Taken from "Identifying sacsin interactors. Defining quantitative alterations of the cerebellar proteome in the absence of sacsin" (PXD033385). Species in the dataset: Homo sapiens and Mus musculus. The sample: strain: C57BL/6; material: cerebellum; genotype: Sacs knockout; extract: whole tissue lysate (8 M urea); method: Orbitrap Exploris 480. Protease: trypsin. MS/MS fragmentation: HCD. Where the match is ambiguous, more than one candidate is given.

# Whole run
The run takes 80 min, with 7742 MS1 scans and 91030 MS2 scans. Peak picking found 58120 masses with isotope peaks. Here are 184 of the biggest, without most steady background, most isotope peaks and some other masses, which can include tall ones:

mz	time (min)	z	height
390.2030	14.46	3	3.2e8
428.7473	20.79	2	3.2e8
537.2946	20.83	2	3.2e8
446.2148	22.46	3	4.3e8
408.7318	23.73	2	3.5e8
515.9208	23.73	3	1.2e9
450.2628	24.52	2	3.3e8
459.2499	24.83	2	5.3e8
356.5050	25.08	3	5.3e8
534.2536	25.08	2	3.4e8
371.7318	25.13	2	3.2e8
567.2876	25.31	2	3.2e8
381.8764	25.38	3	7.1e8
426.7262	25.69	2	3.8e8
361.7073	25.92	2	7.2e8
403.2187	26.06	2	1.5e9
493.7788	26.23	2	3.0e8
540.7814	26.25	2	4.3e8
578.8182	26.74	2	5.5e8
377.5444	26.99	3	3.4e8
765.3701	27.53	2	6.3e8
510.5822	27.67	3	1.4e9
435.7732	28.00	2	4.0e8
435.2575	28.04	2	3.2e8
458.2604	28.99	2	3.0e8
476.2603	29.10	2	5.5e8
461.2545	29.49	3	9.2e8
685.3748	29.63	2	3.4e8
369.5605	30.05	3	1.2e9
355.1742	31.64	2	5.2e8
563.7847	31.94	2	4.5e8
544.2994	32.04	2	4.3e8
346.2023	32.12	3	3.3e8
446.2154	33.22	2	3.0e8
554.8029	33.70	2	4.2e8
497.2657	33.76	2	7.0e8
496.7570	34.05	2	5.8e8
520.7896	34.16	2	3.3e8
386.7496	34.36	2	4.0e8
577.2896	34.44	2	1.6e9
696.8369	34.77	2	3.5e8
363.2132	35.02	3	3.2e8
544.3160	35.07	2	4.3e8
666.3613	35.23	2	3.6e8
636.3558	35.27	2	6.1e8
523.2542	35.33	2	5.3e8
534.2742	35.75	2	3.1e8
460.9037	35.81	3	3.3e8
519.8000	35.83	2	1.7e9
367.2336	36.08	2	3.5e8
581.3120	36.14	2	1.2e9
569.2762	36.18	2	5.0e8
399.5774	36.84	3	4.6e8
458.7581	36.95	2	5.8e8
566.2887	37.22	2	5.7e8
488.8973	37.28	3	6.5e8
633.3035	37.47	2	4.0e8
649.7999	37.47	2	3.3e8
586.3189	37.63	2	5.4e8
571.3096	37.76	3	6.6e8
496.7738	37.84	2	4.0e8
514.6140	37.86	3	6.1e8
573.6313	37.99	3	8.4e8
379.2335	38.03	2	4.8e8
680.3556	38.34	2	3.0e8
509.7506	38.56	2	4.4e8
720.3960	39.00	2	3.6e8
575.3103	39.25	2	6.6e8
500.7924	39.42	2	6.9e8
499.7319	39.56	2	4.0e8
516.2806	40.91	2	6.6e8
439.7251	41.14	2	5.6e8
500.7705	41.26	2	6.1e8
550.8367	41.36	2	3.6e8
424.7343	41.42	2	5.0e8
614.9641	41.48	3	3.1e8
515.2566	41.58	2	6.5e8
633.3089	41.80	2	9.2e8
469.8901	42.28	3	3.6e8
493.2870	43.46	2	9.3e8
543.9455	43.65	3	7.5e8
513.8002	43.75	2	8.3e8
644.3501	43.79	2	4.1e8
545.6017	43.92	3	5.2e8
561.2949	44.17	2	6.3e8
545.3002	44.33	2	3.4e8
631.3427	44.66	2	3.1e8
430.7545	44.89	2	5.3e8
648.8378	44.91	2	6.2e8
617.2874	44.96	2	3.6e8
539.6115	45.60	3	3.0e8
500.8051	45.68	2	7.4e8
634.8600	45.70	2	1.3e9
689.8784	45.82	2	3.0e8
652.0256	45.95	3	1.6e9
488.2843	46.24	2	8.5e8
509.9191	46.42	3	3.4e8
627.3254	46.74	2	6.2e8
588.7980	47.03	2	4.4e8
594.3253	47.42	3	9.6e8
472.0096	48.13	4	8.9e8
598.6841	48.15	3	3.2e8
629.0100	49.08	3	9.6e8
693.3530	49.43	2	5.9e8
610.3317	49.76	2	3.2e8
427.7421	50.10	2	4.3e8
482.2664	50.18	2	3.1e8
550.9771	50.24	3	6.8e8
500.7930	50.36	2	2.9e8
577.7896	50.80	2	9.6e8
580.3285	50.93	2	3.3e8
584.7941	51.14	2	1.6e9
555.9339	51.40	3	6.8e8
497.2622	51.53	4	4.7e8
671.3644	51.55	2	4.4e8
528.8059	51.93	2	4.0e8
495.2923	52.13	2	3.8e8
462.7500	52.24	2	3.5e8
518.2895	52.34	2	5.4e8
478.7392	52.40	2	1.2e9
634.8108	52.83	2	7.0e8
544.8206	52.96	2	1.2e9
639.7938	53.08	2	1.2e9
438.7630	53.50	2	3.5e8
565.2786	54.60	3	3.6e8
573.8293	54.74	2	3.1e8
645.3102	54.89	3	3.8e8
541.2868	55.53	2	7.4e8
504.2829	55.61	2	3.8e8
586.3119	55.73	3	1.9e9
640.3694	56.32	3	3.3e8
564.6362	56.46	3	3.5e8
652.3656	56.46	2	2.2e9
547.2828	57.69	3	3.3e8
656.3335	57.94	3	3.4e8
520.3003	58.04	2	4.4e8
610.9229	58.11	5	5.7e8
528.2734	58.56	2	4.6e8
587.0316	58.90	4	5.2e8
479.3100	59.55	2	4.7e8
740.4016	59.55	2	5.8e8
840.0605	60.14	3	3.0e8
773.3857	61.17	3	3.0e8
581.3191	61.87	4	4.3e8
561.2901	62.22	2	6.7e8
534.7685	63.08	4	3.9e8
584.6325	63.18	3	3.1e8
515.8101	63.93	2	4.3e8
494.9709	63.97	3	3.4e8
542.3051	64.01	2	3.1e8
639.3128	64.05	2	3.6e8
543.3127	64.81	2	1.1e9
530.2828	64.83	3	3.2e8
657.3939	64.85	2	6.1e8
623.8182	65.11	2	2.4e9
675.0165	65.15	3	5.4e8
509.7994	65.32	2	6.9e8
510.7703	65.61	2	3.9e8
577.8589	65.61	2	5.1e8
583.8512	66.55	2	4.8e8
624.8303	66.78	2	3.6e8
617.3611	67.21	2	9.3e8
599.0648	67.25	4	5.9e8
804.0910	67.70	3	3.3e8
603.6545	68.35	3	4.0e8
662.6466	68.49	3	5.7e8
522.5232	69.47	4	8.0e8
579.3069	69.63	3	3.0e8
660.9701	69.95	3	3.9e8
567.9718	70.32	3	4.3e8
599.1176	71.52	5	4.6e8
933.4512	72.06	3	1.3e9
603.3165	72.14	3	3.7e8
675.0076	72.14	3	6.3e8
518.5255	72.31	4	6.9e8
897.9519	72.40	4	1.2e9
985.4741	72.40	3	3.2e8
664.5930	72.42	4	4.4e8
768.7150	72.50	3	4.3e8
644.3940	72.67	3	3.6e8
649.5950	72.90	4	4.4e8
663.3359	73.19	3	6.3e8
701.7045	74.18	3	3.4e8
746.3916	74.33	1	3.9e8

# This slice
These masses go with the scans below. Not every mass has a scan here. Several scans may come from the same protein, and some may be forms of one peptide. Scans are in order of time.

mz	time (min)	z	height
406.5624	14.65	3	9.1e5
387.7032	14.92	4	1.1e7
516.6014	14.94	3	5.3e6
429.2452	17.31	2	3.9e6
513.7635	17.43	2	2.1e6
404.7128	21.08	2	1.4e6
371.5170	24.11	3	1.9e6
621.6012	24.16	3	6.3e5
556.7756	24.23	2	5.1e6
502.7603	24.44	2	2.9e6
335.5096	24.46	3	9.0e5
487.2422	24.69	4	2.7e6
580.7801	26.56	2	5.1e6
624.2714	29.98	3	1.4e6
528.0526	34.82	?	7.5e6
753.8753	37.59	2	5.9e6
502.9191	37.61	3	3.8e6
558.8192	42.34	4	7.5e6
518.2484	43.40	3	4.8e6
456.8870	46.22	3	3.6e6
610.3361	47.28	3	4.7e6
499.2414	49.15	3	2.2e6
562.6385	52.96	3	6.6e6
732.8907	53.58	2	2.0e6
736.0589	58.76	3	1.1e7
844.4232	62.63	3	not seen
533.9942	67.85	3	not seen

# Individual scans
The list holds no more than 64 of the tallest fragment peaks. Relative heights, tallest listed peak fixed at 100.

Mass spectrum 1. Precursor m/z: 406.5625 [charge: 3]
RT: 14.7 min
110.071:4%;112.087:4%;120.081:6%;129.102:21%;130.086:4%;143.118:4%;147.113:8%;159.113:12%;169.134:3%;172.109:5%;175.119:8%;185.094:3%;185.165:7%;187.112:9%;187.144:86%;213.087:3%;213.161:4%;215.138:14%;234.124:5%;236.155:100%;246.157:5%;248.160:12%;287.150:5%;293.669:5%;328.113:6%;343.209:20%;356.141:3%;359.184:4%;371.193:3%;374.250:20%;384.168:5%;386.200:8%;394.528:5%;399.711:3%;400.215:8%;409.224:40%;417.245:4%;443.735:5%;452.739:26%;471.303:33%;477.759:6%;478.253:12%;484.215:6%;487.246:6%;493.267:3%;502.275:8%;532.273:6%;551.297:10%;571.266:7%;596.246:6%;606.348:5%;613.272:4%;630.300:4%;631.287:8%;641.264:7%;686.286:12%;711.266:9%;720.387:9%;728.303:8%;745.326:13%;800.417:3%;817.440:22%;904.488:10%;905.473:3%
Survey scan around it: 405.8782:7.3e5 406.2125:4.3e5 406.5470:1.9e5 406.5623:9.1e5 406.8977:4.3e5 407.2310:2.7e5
Assignments: y1-H2O 129.102; y1-NH3 130.086; y1 147.113; a2 187.144; b2 215.138; y2 248.160; y7-H2O^2+ 400.215; y7^2+ 409.224; y8-H2O^2+ 443.735; y8^2+ 452.739; y4 478.253; y9-H2O^2+ 493.267; y9^2+ 502.275; y5 606.348; y6 720.387; y7-NH3 800.417; y7 817.440; y8 904.488
Candidates: {"TLVSPNKTETK": "confident"}
Probably mixed in: NFRPDDPARK/3 at m/z 405.88, with y3 374.250; y4 471.303; b5 630.300; b6 745.326

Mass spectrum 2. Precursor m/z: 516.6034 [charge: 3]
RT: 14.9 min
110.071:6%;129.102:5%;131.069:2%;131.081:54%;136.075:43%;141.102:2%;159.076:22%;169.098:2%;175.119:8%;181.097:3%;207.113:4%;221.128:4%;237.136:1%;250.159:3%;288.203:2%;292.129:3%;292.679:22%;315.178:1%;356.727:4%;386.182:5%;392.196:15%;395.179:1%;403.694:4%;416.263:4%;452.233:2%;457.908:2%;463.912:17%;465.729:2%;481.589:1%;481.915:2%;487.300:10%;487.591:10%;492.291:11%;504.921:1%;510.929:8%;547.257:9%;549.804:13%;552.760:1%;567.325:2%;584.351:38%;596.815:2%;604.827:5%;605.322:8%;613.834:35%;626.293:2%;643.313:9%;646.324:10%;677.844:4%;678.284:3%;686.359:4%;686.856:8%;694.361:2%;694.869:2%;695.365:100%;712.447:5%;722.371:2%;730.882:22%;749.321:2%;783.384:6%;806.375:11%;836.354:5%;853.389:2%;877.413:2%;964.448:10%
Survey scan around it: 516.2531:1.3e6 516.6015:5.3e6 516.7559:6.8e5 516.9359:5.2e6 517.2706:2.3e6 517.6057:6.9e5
Assignments: a2 131.081; immonium Y 136.075; internal PA-CO 141.102; b2 159.076; internal PA 169.098; y1 175.119; y2 288.203; internal YQ 292.129; y5^2+ 292.679; y6^2+ 356.727; y3 416.263; y11^3+ 463.912; y4 487.300; y12^3+ 487.591; y8^2+ 492.291; p-NH3^3+ 510.929; y9^2+ 549.804; y5-NH3 567.325; y5 584.351; y10-H2O^2+ 604.827; y10-NH3^2+ 605.322; y10^2+ 613.834; y11-H2O^2+ 686.359; y11-NH3^2+ 686.856; y11^2+ 695.365; y6 712.447; y12-NH3^2+ 722.371; y12^2+ 730.882; b7 836.354; b8 964.448
Candidates: {"SAYQDRDKPAQIR": "confident"}

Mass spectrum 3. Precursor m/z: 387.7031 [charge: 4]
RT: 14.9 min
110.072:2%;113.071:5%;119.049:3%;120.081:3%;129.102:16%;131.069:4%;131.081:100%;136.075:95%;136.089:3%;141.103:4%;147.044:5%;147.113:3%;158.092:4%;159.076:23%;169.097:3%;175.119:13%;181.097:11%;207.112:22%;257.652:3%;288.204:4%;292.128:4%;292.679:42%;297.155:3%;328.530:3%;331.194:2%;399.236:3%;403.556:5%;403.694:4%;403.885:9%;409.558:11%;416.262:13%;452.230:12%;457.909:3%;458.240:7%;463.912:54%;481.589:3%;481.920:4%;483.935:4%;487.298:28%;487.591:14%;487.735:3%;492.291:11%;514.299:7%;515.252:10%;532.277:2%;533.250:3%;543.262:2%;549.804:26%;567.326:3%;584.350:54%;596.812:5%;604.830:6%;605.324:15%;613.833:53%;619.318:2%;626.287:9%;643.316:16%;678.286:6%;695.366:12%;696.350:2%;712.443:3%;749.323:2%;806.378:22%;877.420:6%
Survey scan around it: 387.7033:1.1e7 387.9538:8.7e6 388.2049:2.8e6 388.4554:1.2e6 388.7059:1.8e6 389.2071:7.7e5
Same neutral mass as scan 2, in a different charge state and at about the same time. Recurring here: scan 2's y5^2+, y6, y8^2+, y9^2+, y10^2+, y11^2+, y11^3+ and y12^3+.
Assignments: a2 131.081; immonium Y 136.075; internal PA-CO 141.103; y1-NH3 158.092; b2 159.076; internal PA 169.097; y1 175.119; y2 288.204; internal YQ 292.128; y5^2+ 292.679; internal PAQ 297.155; y8^3+ 328.530; y3-NH3 399.236; y10^3+ 409.558; y3 416.262; y11^3+ 463.912; y4 487.298; y12^3+ 487.591; y8^2+ 492.291; y9^2+ 549.804; y5-NH3 567.326; y5 584.350; y10-H2O^2+ 604.830; y10-NH3^2+ 605.324; y10^2+ 613.833; y11^2+ 695.366; y6 712.443
Candidates: {"SAYQDRDKPAQIR": "confident"}

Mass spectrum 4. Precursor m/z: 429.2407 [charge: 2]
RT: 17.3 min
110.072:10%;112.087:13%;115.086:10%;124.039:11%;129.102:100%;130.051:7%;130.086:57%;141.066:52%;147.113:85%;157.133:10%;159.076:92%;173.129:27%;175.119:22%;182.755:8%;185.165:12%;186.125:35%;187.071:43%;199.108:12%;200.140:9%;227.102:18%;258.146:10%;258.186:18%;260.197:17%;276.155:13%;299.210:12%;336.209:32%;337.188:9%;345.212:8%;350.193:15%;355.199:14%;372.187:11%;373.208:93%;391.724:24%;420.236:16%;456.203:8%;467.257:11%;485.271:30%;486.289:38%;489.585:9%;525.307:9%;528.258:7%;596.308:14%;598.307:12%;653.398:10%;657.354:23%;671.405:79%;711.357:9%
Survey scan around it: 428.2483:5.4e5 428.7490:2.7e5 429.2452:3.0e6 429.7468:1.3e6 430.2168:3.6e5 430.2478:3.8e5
Assignments: y1-H2O 129.102; y1-NH3 130.086; y1 147.113; a2 159.076; internal GK 186.125; b2 187.071; internal PE-CO 199.108; internal PE 227.102; y2-H2O 258.146; y2 276.155; y6^2+ 336.209; y3-H2O 355.199; b4 372.187; y3 373.208; y7-H2O^2+ 391.724; p-H2O^2+ 420.236; b5-H2O 467.257; b5 485.271; y4 486.289; y6-H2O 653.398; y6 671.405
Candidates: {"GEGKLPEK": "confident"}

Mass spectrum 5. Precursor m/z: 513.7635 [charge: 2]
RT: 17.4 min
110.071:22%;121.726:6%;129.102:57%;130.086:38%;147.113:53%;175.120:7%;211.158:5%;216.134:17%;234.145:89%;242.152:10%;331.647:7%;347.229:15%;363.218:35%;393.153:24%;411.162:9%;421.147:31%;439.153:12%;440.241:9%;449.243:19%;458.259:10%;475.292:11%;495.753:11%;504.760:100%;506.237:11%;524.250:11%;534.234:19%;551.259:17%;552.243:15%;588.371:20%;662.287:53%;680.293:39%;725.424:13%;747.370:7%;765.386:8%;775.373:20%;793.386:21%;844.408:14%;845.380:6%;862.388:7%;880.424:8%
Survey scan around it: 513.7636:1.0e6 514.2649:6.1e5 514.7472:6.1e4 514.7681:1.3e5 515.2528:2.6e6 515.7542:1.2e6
Assignments: immonium H 110.071; y1-H2O 129.102; y1-NH3 130.086; y1 147.113; y2-H2O 216.134; y2 234.145; internal LQ 242.152; b6-H2O^2+ 331.647; y3 347.229; y6^2+ 363.218; a4 411.162; b4-H2O 421.147; b4 439.153; y8-H2O^2+ 440.241; y8^2+ 449.243; y4-NH3 458.259; y4 475.292; p-H2O^2+ 504.760; a5 524.250; b5-H2O 534.234; b5 552.243; y5 588.371; b6-H2O 662.287; b6 680.293; y6 725.424; a7 765.386; b7-H2O 775.373; b7 793.386; b8 880.424
Candidates: {"EGDHLQISK": "confident"}

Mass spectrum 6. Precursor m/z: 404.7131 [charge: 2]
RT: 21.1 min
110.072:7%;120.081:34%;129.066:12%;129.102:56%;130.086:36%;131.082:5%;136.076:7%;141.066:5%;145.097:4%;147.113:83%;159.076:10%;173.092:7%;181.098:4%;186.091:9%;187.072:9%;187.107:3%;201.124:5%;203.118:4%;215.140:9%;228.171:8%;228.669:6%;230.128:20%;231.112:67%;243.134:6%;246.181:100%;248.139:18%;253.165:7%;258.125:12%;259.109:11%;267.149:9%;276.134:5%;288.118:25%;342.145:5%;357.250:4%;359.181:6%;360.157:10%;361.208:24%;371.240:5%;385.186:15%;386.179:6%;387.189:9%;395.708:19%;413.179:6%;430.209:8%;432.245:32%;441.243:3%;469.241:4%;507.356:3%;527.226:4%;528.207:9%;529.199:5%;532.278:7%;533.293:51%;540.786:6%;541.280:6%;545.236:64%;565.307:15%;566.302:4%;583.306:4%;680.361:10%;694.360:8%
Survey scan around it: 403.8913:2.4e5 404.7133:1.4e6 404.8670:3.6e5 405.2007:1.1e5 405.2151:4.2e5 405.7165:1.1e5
Assignments: immonium F 120.081; y1-H2O 129.102; y1-NH3 130.086; internal TA-CO 145.097; y1 147.113; internal AD-CO 159.076; internal TA 173.092; internal AD 187.072; y2-H2O 228.171; y2 246.181; a2 248.139; b2-H2O 258.125; b2-NH3 259.109; y5^2+ 267.149; b2 276.134; internal TAD 288.118; b3-NH3 360.157; y3 361.208; internal TADV 387.189; p-H2O^2+ 395.708; b4-H2O 430.209; y4 432.245; y5 533.293; b5-H2O 545.236; y6 680.361
Candidates: {"QFTADVK": "confident"}

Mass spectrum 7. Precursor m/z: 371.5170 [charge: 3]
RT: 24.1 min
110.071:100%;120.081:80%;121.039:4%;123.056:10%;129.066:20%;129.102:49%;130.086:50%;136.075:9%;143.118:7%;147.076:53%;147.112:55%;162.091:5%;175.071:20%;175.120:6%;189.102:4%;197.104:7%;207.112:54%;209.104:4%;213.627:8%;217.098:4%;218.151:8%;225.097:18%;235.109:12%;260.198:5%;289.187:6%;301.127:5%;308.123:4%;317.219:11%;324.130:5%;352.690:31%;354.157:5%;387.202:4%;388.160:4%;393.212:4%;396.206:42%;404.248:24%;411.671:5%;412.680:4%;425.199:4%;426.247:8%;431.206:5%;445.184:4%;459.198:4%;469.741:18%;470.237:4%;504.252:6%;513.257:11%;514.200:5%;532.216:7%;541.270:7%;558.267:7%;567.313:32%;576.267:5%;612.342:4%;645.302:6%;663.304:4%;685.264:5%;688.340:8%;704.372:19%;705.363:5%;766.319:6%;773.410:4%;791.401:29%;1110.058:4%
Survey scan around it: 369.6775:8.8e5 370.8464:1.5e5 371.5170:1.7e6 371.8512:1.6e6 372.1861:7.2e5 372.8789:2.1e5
Assignments: immonium H 110.071; immonium F 120.081; y1-H2O 129.102; y1-NH3 130.086; immonium Y 136.075; a2 147.076; y1 147.112; b2 175.071; internal SH-CO 197.104; internal SF-CO 207.112; internal SF-H2O 217.098; internal SH 225.097; internal SF 235.109; y2 260.198; internal HY 301.127; internal YSG 308.123; y3 317.219; y6^2+ 352.690; y7-H2O^2+ 387.202; internal SHY 388.160; y7^2+ 396.206; y4 404.248; internal HYSG 445.184; internal SFSH 459.198; y8^2+ 469.741; y9-H2O^2+ 504.252; y9^2+ 513.257; y5 567.313; y6 704.372; y7 791.401
Candidates: {"SSFSHYSGLK": "confident"}

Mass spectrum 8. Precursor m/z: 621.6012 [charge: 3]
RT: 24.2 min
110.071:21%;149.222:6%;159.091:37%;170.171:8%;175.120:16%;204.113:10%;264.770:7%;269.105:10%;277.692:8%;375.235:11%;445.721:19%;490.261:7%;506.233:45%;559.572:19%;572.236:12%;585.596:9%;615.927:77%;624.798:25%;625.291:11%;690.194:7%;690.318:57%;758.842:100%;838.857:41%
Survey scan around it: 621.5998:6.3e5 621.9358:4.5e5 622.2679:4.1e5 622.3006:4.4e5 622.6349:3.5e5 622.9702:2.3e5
Assignments: immonium H 110.071; immonium W 159.091; y1 175.120; internal HM 269.105; y3 375.235; y7^2+ 445.721; y4 490.261; y12^3+ 506.233; y13^3+ 559.572; p-NH3^3+ 615.927; y10^2+ 624.798; y11^2+ 690.318; y12^2+ 758.842; y13^2+ 838.857
Candidates: {"WC(cam)HMTQEERDDSLR": "confident"}

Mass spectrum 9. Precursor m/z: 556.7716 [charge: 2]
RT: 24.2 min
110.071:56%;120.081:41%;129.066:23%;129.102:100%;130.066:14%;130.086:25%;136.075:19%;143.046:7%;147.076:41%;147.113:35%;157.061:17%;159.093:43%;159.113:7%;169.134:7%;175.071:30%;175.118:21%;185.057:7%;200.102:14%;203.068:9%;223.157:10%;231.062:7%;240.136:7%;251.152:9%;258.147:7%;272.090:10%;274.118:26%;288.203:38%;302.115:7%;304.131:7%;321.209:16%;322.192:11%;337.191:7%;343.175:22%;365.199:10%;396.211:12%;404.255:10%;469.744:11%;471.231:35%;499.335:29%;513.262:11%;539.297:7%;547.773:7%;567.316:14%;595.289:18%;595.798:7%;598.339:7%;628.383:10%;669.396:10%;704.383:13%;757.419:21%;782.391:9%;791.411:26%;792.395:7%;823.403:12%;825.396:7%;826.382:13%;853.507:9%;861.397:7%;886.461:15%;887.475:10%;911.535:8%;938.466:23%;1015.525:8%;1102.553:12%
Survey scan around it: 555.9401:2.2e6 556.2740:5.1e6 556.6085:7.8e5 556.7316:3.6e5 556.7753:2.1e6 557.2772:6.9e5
Same neutral mass as scan 7, in a different charge state and at about the same time. Recurring here: scan 7's y1, y4, y5, y6, y7, y7^2+, y8^2+ and y9^2+.
Assignments: immonium H 110.071; immonium F 120.081; y1-H2O 129.102; y1-NH3 130.086; immonium Y 136.075; a2 147.076; y1 147.113; b2-H2O 157.061; b2 175.071; internal SGL-H2O 240.136; internal SGL 258.147; b3-H2O 304.131; y7^2+ 396.211; y4 404.255; y8^2+ 469.744; y9^2+ 513.262; p-H2O^2+ 547.773; y5 567.316; y6 704.383; y7 791.411; y8 938.466
Candidates: {"SSFSHYSGLK": "confident"}

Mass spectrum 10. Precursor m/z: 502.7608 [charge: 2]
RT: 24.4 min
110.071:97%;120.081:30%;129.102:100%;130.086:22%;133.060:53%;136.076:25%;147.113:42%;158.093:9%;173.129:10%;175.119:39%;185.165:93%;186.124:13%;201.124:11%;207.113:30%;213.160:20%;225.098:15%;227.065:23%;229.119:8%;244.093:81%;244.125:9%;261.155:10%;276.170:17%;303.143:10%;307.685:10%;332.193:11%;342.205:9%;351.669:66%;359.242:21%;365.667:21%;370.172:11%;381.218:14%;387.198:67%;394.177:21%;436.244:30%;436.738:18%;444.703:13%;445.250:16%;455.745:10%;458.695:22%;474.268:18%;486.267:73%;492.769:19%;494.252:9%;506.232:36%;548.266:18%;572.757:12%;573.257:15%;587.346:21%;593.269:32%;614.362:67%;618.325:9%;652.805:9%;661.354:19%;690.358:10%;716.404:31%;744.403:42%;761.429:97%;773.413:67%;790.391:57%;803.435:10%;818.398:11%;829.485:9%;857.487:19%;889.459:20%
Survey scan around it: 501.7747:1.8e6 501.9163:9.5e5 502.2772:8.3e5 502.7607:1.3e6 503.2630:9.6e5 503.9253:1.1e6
Assignments: immonium F 120.081; b2-NH3 227.065; b2 244.093; y5^2+ 307.685; y3-NH3 370.172; y6^2+ 381.218; y3 387.198; b7^2+ 436.244; y7-NH3^2+ 436.738; y7^2+ 445.250; y4 486.267; p-NH3^2+ 494.252; y5 614.362; b5 618.325; y6-NH3 744.403; y6 761.429
Candidates: {"DQFKVPRD": "confident"}
Probably mixed in: YRADSHGELDLAR/3 at m/z 501.58, with y1 175.119; y3 359.242; y4 474.268; b4 506.232; b5 593.269; y7 773.413

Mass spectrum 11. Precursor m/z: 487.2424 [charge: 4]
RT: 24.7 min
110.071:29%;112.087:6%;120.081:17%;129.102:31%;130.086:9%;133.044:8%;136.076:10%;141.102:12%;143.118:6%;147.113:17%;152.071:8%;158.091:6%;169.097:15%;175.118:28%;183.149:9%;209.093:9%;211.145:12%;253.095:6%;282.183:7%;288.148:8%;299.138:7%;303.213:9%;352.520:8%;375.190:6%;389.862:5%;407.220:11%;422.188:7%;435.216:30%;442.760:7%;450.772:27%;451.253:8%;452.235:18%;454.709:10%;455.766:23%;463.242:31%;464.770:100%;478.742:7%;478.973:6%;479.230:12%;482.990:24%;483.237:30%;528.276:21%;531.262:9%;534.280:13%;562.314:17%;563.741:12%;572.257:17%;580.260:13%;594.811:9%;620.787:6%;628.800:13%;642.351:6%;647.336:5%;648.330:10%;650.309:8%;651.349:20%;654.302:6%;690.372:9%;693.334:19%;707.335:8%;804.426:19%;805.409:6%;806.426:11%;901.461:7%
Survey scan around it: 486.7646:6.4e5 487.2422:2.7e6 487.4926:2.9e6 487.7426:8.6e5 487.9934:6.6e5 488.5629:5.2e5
Assignments: immonium H 110.071; immonium R-NH3 112.087; immonium F 120.081; immonium C(cam) 133.044; y1-NH3 158.091; y1 175.118; b2 288.148; y2 303.213; y8^3+ 352.520; a3 407.220; b3 435.216; y3 463.242; p-NH3^4+ 482.990; p-NH3^4+ isotope 483.237; y8^2+ 528.276; b4 534.280; y4 562.314; b9-NH3^2+ 563.741; b9^2+ 572.257; b10^2+ 628.800; b5 648.330; y5 690.372; y7-NH3 901.461
Candidates: {"RMFVNNEHDLQVC(cam)KR": "confident"}

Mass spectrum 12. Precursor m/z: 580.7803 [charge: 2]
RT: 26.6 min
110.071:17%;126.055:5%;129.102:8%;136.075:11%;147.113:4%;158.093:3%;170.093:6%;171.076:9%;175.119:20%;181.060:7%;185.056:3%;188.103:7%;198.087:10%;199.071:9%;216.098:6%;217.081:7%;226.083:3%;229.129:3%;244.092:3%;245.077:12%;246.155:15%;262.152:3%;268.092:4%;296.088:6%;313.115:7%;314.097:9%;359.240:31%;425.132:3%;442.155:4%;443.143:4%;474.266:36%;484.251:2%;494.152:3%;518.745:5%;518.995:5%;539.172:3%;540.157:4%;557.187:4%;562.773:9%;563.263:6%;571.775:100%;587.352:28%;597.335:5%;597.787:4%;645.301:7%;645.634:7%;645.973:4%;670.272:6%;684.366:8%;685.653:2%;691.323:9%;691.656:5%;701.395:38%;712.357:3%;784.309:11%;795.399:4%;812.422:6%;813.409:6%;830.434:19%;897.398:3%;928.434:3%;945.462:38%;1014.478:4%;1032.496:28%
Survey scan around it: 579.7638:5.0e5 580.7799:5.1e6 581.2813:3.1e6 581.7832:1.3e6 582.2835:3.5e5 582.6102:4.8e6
Assignments: y1-NH3 158.093; y1 175.119; a2 188.103; b2-H2O 198.087; b2-NH3 199.071; b2 216.098; internal DE-CO 217.081; internal EN-H2O 226.083; y2-NH3 229.129; internal EN 244.092; internal DE 245.077; y2 246.155; b3-H2O 313.115; b3-NH3 314.097; y3 359.240; b4-H2O 442.155; b4-NH3 443.143; y4 474.266; b5-NH3 557.187; p-H2O^2+ 571.775; y5 587.352; b6-NH3 670.272; y6-NH3 684.366; y6 701.395; b7-H2O 784.309; y7-H2O 812.422; y7-NH3 813.409; y7 830.434; b8-H2O 897.398; y8-NH3 928.434; y8 945.462; y9-H2O 1014.478; y9 1032.496
Candidates: {"QSDENLDLAR": "confident"}

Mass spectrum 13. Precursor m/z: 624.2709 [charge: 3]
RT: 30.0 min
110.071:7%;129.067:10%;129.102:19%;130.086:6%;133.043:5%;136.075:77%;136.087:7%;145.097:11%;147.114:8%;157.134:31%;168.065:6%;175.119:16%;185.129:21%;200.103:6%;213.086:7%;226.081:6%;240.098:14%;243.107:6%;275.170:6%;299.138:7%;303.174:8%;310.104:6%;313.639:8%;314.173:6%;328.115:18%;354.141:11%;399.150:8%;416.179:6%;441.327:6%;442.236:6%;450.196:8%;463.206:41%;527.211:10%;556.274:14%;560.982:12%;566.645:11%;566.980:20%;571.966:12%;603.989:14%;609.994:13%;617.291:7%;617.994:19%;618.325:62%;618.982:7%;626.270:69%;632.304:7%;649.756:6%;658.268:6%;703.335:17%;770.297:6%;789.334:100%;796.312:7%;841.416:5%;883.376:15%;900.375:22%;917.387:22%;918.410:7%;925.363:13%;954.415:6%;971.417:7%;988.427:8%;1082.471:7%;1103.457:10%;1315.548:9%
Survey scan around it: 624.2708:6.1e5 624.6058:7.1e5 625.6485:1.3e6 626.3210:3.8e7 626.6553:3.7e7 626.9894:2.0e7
Assignments: immonium C(cam) 133.043; immonium Y 136.075; a2 157.134; y1 175.119; b2 185.129; internal AQ 200.103; internal PD 213.086; internal QN 243.107; y2 303.174; y4^2+ 313.639; b3 314.173; internal PDD 328.115; internal PDDA 399.150; b4 442.236; y3 463.206; internal PDDAQ 527.211; b5 556.274; y4 626.270; y10-NH3^2+ 649.756; y10^2+ 658.268; y5 789.334; b8 883.376; y14^2+ 900.375; y6 917.387; b9 954.415; y7-NH3 971.417; y7 988.427; b10 1082.471; y8 1103.457; y10 1315.548
Candidates: {"ALEQNPDDAQYYC(cam)QR": "confident"}

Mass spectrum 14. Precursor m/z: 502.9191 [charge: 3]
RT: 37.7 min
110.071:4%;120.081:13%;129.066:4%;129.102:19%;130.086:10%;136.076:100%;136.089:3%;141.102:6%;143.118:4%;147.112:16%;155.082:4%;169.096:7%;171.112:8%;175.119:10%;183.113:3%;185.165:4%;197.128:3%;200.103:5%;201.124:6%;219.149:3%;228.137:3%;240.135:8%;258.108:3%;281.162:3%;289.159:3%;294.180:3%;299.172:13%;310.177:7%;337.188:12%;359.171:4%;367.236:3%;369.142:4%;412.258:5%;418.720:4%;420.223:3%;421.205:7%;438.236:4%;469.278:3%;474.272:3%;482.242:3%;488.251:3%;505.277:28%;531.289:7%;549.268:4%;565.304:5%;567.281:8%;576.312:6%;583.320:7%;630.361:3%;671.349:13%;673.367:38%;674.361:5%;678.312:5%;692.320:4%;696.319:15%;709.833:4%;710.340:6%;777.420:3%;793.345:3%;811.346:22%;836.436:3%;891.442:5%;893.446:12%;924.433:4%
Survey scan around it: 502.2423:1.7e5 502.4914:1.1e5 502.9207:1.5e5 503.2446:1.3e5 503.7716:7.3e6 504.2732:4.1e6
Assignments: y1-H2O 129.102; y1-NH3 130.086; immonium Y 136.076; y1 147.112; b2 200.103; internal EQ 258.108; b3-H2O 281.162; b3 299.172; y2 310.177; b4 412.258; y3-H2O 420.223; y3-NH3 421.205; y3 438.236; b5 469.278; y4-H2O 549.268; b6-H2O 565.304; y4 567.281; b6 583.320; y5-H2O 678.312; y5 696.319; y6-H2O 793.345; y6 811.346; y7 924.433
Candidates: {"QAVIGNLDEEQYK": "confident"}
Probably mixed in: IGYPAPNFK/2 at m/z 503.77, with b2 171.112; y2 294.180; y4 505.277; y5 576.312; y6 673.367; y7 836.436

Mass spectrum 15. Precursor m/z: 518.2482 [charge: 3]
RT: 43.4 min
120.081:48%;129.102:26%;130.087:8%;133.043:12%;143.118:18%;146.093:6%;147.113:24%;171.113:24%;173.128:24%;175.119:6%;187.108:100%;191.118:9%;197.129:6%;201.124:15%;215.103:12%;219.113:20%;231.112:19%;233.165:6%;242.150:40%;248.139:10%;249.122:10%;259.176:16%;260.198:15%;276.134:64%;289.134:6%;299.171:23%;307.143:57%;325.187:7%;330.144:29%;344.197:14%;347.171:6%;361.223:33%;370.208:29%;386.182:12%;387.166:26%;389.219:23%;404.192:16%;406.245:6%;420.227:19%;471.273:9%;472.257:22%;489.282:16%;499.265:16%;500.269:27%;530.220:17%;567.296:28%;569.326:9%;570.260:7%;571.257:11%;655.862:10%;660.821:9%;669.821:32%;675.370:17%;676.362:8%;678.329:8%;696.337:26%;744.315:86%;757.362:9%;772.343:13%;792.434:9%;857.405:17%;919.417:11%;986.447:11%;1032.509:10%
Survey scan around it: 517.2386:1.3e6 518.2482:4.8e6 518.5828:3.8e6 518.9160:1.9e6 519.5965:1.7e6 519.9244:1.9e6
Assignments: immonium F 120.081; y1-H2O 129.102; y1-NH3 130.087; immonium C(cam) 133.043; y1 147.113; a2 187.108; b2 215.103; y2-H2O 289.134; y2 307.143; y3 420.227; internal ERED 530.220; y4 567.296; y10-H2O^2+ 660.821; y10^2+ 669.821; y5-H2O 678.329; y5 696.337; b6 744.315; b7 857.405; b8 986.447
Candidates: {"DVEREDIEFIC(cam)K": "confident"}

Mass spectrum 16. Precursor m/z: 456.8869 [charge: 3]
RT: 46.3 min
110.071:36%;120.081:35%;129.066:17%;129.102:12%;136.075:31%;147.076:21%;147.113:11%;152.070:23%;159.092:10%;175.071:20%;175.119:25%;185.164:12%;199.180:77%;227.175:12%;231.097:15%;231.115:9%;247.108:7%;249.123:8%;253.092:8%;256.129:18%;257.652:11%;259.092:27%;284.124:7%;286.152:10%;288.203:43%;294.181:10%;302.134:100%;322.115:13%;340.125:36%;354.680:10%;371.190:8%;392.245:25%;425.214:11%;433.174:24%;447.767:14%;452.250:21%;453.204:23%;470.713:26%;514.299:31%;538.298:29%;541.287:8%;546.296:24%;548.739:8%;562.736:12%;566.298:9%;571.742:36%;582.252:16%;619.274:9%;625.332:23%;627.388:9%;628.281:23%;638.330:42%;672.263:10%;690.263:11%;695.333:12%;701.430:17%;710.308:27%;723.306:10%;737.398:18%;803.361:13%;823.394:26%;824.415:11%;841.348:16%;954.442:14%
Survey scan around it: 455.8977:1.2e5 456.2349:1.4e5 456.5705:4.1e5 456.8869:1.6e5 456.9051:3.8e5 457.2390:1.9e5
Assignments: immonium H 110.071; a2 199.180; b2 227.175; y2 231.097; y3-H2O 284.124; y3 302.134; internal SDH-H2O 322.115; internal SDH 340.125; internal IEQ 371.190; y4 433.174; y8^2+ 470.713; a5 538.298; y10-H2O^2+ 562.736; b5 566.298; y10^2+ 571.742; y11-H2O^2+ 619.274; y11^2+ 628.281; y6-H2O 672.263; y7 803.361
Candidates: {"LLSDHIEQMAT(-h2o)E": "leaning", "LLSDHIEQMATE(-h2o)": "doubtful"}
Same sequence; the site is what is uncertain.

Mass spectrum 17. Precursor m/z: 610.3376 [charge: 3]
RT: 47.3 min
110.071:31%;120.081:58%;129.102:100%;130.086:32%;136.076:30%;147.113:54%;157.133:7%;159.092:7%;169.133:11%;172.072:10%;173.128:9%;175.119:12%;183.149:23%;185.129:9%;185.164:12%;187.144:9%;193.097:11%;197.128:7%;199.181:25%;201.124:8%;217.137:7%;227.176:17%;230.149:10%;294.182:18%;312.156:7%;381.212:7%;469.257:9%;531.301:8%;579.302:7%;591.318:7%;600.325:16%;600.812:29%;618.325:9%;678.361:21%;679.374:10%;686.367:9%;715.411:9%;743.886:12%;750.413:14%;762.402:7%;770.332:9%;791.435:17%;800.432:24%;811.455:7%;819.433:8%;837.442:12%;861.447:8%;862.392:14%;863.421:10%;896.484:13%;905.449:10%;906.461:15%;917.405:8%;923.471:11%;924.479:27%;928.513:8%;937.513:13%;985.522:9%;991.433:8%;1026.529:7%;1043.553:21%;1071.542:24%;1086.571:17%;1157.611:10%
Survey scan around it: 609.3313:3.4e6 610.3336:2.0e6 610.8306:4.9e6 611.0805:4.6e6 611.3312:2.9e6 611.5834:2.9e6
Assignments: immonium H 110.071; immonium F 120.081; y1 175.119; b2 230.149; y10^2+ 579.302; y5 678.361; y12^2+ 686.367; y13^2+ 743.886; y6 791.435; y14^2+ 800.432; b15-NH3^2+ 819.433; y7 928.513; y8 985.522; y9 1086.571; y10 1157.611
Candidates: {"TKLDTLATGHLFQEVR": "confident"}

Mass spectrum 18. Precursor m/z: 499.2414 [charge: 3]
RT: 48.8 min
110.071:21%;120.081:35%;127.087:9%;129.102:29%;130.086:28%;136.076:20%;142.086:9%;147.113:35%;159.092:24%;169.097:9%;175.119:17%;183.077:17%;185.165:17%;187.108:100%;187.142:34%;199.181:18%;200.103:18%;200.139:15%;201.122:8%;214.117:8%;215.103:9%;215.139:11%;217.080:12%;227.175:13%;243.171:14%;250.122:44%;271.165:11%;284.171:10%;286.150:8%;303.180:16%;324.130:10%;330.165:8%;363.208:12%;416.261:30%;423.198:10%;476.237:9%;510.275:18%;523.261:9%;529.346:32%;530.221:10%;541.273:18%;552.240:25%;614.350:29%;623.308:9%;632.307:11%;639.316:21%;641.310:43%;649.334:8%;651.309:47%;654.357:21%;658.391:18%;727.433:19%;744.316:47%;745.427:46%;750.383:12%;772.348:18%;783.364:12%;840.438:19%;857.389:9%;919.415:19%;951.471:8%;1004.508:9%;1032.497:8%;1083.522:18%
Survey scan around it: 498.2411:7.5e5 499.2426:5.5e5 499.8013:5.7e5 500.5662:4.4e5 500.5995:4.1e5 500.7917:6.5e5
Relative to scan 15, this peptide measures about 57.02 Da lighter. Shared peaks include scan 15's b2, b6 and y1. Moved by the same mass, divided by the ion's charge: that scan's y2 to 250.122, y3 to 363.208, y4 to 510.275, y5 to 639.316, y10^2+ to 641.310.
Assignments: immonium F 120.081; y1-H2O 129.102; y1-NH3 130.086; y1 147.113; a2 187.108; b2 215.103; y2 250.122; y3 363.208; y4 510.275; internal ERED 530.221; y10-H2O^2+ 632.307; y5 639.316; y10^2+ 641.310; b6 744.316
Candidates: {"DVEREDIEFICK": "confident"}

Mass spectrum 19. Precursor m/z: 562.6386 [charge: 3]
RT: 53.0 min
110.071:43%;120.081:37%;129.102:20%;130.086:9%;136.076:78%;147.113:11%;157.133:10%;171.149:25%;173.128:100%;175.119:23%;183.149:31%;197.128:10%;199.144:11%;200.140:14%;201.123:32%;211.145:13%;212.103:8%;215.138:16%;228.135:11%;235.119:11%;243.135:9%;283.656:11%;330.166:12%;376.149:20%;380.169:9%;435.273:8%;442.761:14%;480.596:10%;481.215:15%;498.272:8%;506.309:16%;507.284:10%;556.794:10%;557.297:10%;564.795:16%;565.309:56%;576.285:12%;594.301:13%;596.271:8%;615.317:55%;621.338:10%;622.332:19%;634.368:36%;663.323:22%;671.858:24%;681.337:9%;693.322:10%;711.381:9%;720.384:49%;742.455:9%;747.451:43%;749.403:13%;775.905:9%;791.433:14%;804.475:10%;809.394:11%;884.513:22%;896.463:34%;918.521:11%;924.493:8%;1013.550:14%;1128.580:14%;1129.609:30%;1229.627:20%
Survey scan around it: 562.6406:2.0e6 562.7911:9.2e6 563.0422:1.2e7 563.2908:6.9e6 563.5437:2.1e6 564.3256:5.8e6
Assignments: y1-H2O 129.102; y1-NH3 130.086; y1 147.113; a2 173.128; y3-NH3^2+ 200.140; b2 201.123; b3 330.166; y10-NH3^2+ 556.794; b5 557.297; y10^2+ 565.309; y11^2+ 622.332; y14-NH3^2+ 791.433; y7 804.475; y8 918.521; y10 1129.609
Candidates: {"SLELNPNNCTALLRK": "confident"}

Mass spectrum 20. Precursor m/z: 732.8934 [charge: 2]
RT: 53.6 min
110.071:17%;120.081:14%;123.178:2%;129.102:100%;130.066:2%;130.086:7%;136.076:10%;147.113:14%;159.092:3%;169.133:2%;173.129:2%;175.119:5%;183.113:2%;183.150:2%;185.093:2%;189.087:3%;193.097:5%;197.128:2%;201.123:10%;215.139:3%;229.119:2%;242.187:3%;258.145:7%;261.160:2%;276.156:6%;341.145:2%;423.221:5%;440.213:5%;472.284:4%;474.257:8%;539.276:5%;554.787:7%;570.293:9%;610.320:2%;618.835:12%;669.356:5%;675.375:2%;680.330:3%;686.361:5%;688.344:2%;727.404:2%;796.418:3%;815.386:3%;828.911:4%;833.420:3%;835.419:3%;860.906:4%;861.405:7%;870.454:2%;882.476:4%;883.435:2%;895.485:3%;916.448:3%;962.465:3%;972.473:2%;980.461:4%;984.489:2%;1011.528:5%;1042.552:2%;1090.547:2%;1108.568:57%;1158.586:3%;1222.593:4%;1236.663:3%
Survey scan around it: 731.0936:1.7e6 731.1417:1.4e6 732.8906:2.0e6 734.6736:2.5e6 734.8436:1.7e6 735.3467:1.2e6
Assignments: immonium F 120.081; y1-H2O 129.102; y1-NH3 130.086; y1 147.113; a2 201.123; b2 229.119; internal LK 242.187; y2-H2O 258.145; y2 276.156; internal PEN 341.145; y3 423.221; internal PENV 440.213; y9^2+ 554.787; y4 570.293; y10-NH3^2+ 610.320; y10^2+ 618.835; y5 669.356; y11^2+ 675.375; b6-NH3 680.330; b7 796.418; y7 882.476; b8 895.485; y8 1011.528; b9 1042.552; y9-H2O 1090.547; y9 1108.568; y10 1236.663
Candidates: {"DLKPENVVFFEK": "fairly confident"}

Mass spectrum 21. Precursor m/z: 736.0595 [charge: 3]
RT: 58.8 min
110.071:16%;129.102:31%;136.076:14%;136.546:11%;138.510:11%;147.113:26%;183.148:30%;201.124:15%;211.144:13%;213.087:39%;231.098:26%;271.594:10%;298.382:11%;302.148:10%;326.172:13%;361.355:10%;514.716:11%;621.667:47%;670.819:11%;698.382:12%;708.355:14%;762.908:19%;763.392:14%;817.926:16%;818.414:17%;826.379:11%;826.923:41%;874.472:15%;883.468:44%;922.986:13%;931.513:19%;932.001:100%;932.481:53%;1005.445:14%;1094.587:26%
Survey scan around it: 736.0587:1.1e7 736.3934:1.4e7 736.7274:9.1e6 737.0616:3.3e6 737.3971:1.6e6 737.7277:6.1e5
Assignments: y1-H2O 129.102; immonium Y 136.076; y1 147.113; internal IP-CO 183.148; internal IP 211.144; b2-H2O 213.087; b2 231.098; b3-H2O 326.172; y16^3+ 621.667; y12^2+ 698.382; y13^2+ 762.908; y14-H2O^2+ 817.926; y14-NH3^2+ 818.414; y14^2+ 826.923; y15-H2O^2+ 874.472; y15^2+ 883.468; y16-H2O^2+ 922.986; y8 931.513; y16^2+ 932.001; y9 1094.587
Candidates: {"ETIPLQESTLYTEDRLGLK": "confident"}

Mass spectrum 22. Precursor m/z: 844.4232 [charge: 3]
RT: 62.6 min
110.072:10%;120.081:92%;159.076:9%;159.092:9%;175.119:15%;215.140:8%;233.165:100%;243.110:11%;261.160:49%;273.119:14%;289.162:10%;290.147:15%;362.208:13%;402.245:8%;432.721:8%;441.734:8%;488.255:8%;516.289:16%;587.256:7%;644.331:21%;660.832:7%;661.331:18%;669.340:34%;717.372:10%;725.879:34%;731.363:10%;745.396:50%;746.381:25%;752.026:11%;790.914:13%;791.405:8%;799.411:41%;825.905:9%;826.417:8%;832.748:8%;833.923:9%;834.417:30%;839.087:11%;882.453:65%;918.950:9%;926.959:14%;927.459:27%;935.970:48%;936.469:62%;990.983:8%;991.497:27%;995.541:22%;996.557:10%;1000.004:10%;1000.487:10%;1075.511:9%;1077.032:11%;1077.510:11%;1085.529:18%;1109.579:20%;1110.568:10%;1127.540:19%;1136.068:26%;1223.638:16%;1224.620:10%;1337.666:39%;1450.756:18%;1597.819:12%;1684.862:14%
Assignments: immonium H 110.072; immonium F 120.081; internal TG 159.076; immonium W 159.092; y1 175.119; internal LT 215.140; a2 233.165; internal NQ 243.110; b2 261.160; internal TGN 273.119; y2 289.162; b3 362.208; y3 402.245; y7-H2O^2+ 432.721; y7^2+ 441.734; y4 516.289; y11-NH3^2+ 660.832; b6 661.331; y11^2+ 669.340; y12-NH3^2+ 717.372; y12^2+ 725.879; y6 745.396; y13^2+ 799.411; y14-H2O^2+ 833.923; y14-NH3^2+ 834.417; y7 882.453; y15-H2O^2+ 926.959; y15-NH3^2+ 927.459; y15^2+ 935.970; y15^2+ isotope 936.469; y16-H2O^2+ 990.983; y16-NH3^2+ 991.497; y8 995.541; y16^2+ 1000.004; y18-NH3^2+ 1077.032; y18^2+ 1085.529; y9 1109.579; y19-NH3^2+ 1127.540; y19^2+ 1136.068; y10 1223.638; y11 1337.666; y12 1450.756; y13 1597.819; y14 1684.862
Candidates: {"FLTGNQWSFINNNLHTQNLNR": "confident"}

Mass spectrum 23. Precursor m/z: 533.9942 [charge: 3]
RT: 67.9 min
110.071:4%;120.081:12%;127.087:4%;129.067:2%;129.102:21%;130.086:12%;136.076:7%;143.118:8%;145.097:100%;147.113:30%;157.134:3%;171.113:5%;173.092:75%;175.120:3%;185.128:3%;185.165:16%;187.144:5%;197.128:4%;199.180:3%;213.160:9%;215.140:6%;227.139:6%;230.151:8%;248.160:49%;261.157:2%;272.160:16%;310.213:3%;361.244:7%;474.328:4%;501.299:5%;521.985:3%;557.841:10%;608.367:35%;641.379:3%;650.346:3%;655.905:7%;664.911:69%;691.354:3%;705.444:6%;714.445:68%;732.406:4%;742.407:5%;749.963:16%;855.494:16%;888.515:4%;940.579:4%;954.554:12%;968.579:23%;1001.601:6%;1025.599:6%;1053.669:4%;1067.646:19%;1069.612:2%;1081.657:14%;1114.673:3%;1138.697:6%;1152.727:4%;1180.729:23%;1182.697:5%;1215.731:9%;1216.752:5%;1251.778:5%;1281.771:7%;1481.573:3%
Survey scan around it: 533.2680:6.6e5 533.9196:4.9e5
Assignments: y1-H2O 129.102; y1-NH3 130.086; internal AV-CO 143.118; a2 145.097; y1 147.113; internal AV 171.113; b2 173.092; internal VL-CO 185.165; internal LT-CO 187.144; internal LT-H2O 197.128; internal VL 213.160; internal LT 215.140; y2-H2O 230.151; y2 248.160; b3 272.160; y3 361.244; y4 474.328; y8^2+ 501.299; y9^2+ 557.841; y10^2+ 608.367; y11-H2O^2+ 655.905; y11^2+ 664.911; y12-H2O^2+ 705.444; y12^2+ 714.445; y6 732.406; y13^2+ 749.963; y7 888.515; y8 1001.601; y9 1114.673; y10 1215.731
Candidates: {"TAVLTLIREEIITK": "confident"}

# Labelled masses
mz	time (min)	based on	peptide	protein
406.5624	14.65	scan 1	TLVSPNKTETK	Bcas1
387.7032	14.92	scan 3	SAYQDRDKPAQIR	Cct4
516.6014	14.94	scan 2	SAYQDRDKPAQIR	Cct4
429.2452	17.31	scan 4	GEGKLPEK	Aak1
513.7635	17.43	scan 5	EGDHLQISK	Ppt1
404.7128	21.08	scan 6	QFTADVK	Sugt1
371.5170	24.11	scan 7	SSFSHYSGLK	Serbp1
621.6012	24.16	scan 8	WC(cam)HMTQEERDDSLR	Kiaa0513
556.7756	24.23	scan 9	SSFSHYSGLK	Serbp1
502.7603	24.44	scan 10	DQFKVPRD	Hagh
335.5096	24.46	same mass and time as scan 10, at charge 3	DQFKVPRD	Hagh
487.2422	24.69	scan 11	RMFVNNEHDLQVC(cam)KR	Aak1
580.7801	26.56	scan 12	QSDENLDLAR	Lonp1
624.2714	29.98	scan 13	ALEQNPDDAQYYC(cam)QR	Sugt1
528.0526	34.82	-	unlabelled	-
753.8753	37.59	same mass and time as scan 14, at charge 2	QAVIGNLDEEQYK	Kiaa0513
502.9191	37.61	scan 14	QAVIGNLDEEQYK	Kiaa0513
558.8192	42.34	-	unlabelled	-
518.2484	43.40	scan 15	DVEREDIEFIC(cam)K	Cct4
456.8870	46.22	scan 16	LLSDHIEQMAT(-h2o)E (site uncertain)	Kiaa0513
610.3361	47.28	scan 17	TKLDTLATGHLFQEVR	Snrk
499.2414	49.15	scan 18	DVEREDIEFICK	Cct4
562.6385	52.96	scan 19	SLELNPNNCTALLRK	Sugt1
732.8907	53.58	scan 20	DLKPENVVFFEK	Snrk
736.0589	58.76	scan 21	ETIPLQESTLYTEDRLGLK	Ppt1
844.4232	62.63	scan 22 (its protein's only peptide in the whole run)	FLTGNQWSFINNNLHTQNLNR	Birc6 (rests on one peptide)
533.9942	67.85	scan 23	TAVLTLIREEIITK	Tacc1

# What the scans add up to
- Scans 2, 3, 15 and 18: 2 peptides of T-complex protein 1 subunit delta (Cct4, P80315). These scans cover residues 22-34 and 327-338 of its 539 residues.
- Scans 4 and 11: 2 peptides of AP2-associated protein kinase 1 (Aak1, Q3UHJ0). These scans cover residues 75-89 and 718-725 of its 959 residues.
- Scans 5 and 21: 2 peptides of Palmitoyl-protein thioesterase 1 (Ppt1, O88531). These scans cover residues 254-272 and 286-294 of its 306 residues.
- Scans 6, 13 and 19: 3 peptides of Protein SGT1 homolog (Sugt1, Q9CX34). These scans cover residues 37-51, 71-85 and 239-245 of its 336 residues.
- Scans 8, 14 and 16: 3 peptides of Uncharacterized protein KIAA0513 (Kiaa0513, Q8R0A7). These scans cover residues 336-349 and 383-407 of its 407 residues.
- Scans 17 and 20: 2 peptides of SNF-related serine/threonine-protein kinase (Snrk, Q8VDU5). These scans cover residues 50-65 and 139-150 of its 748 residues.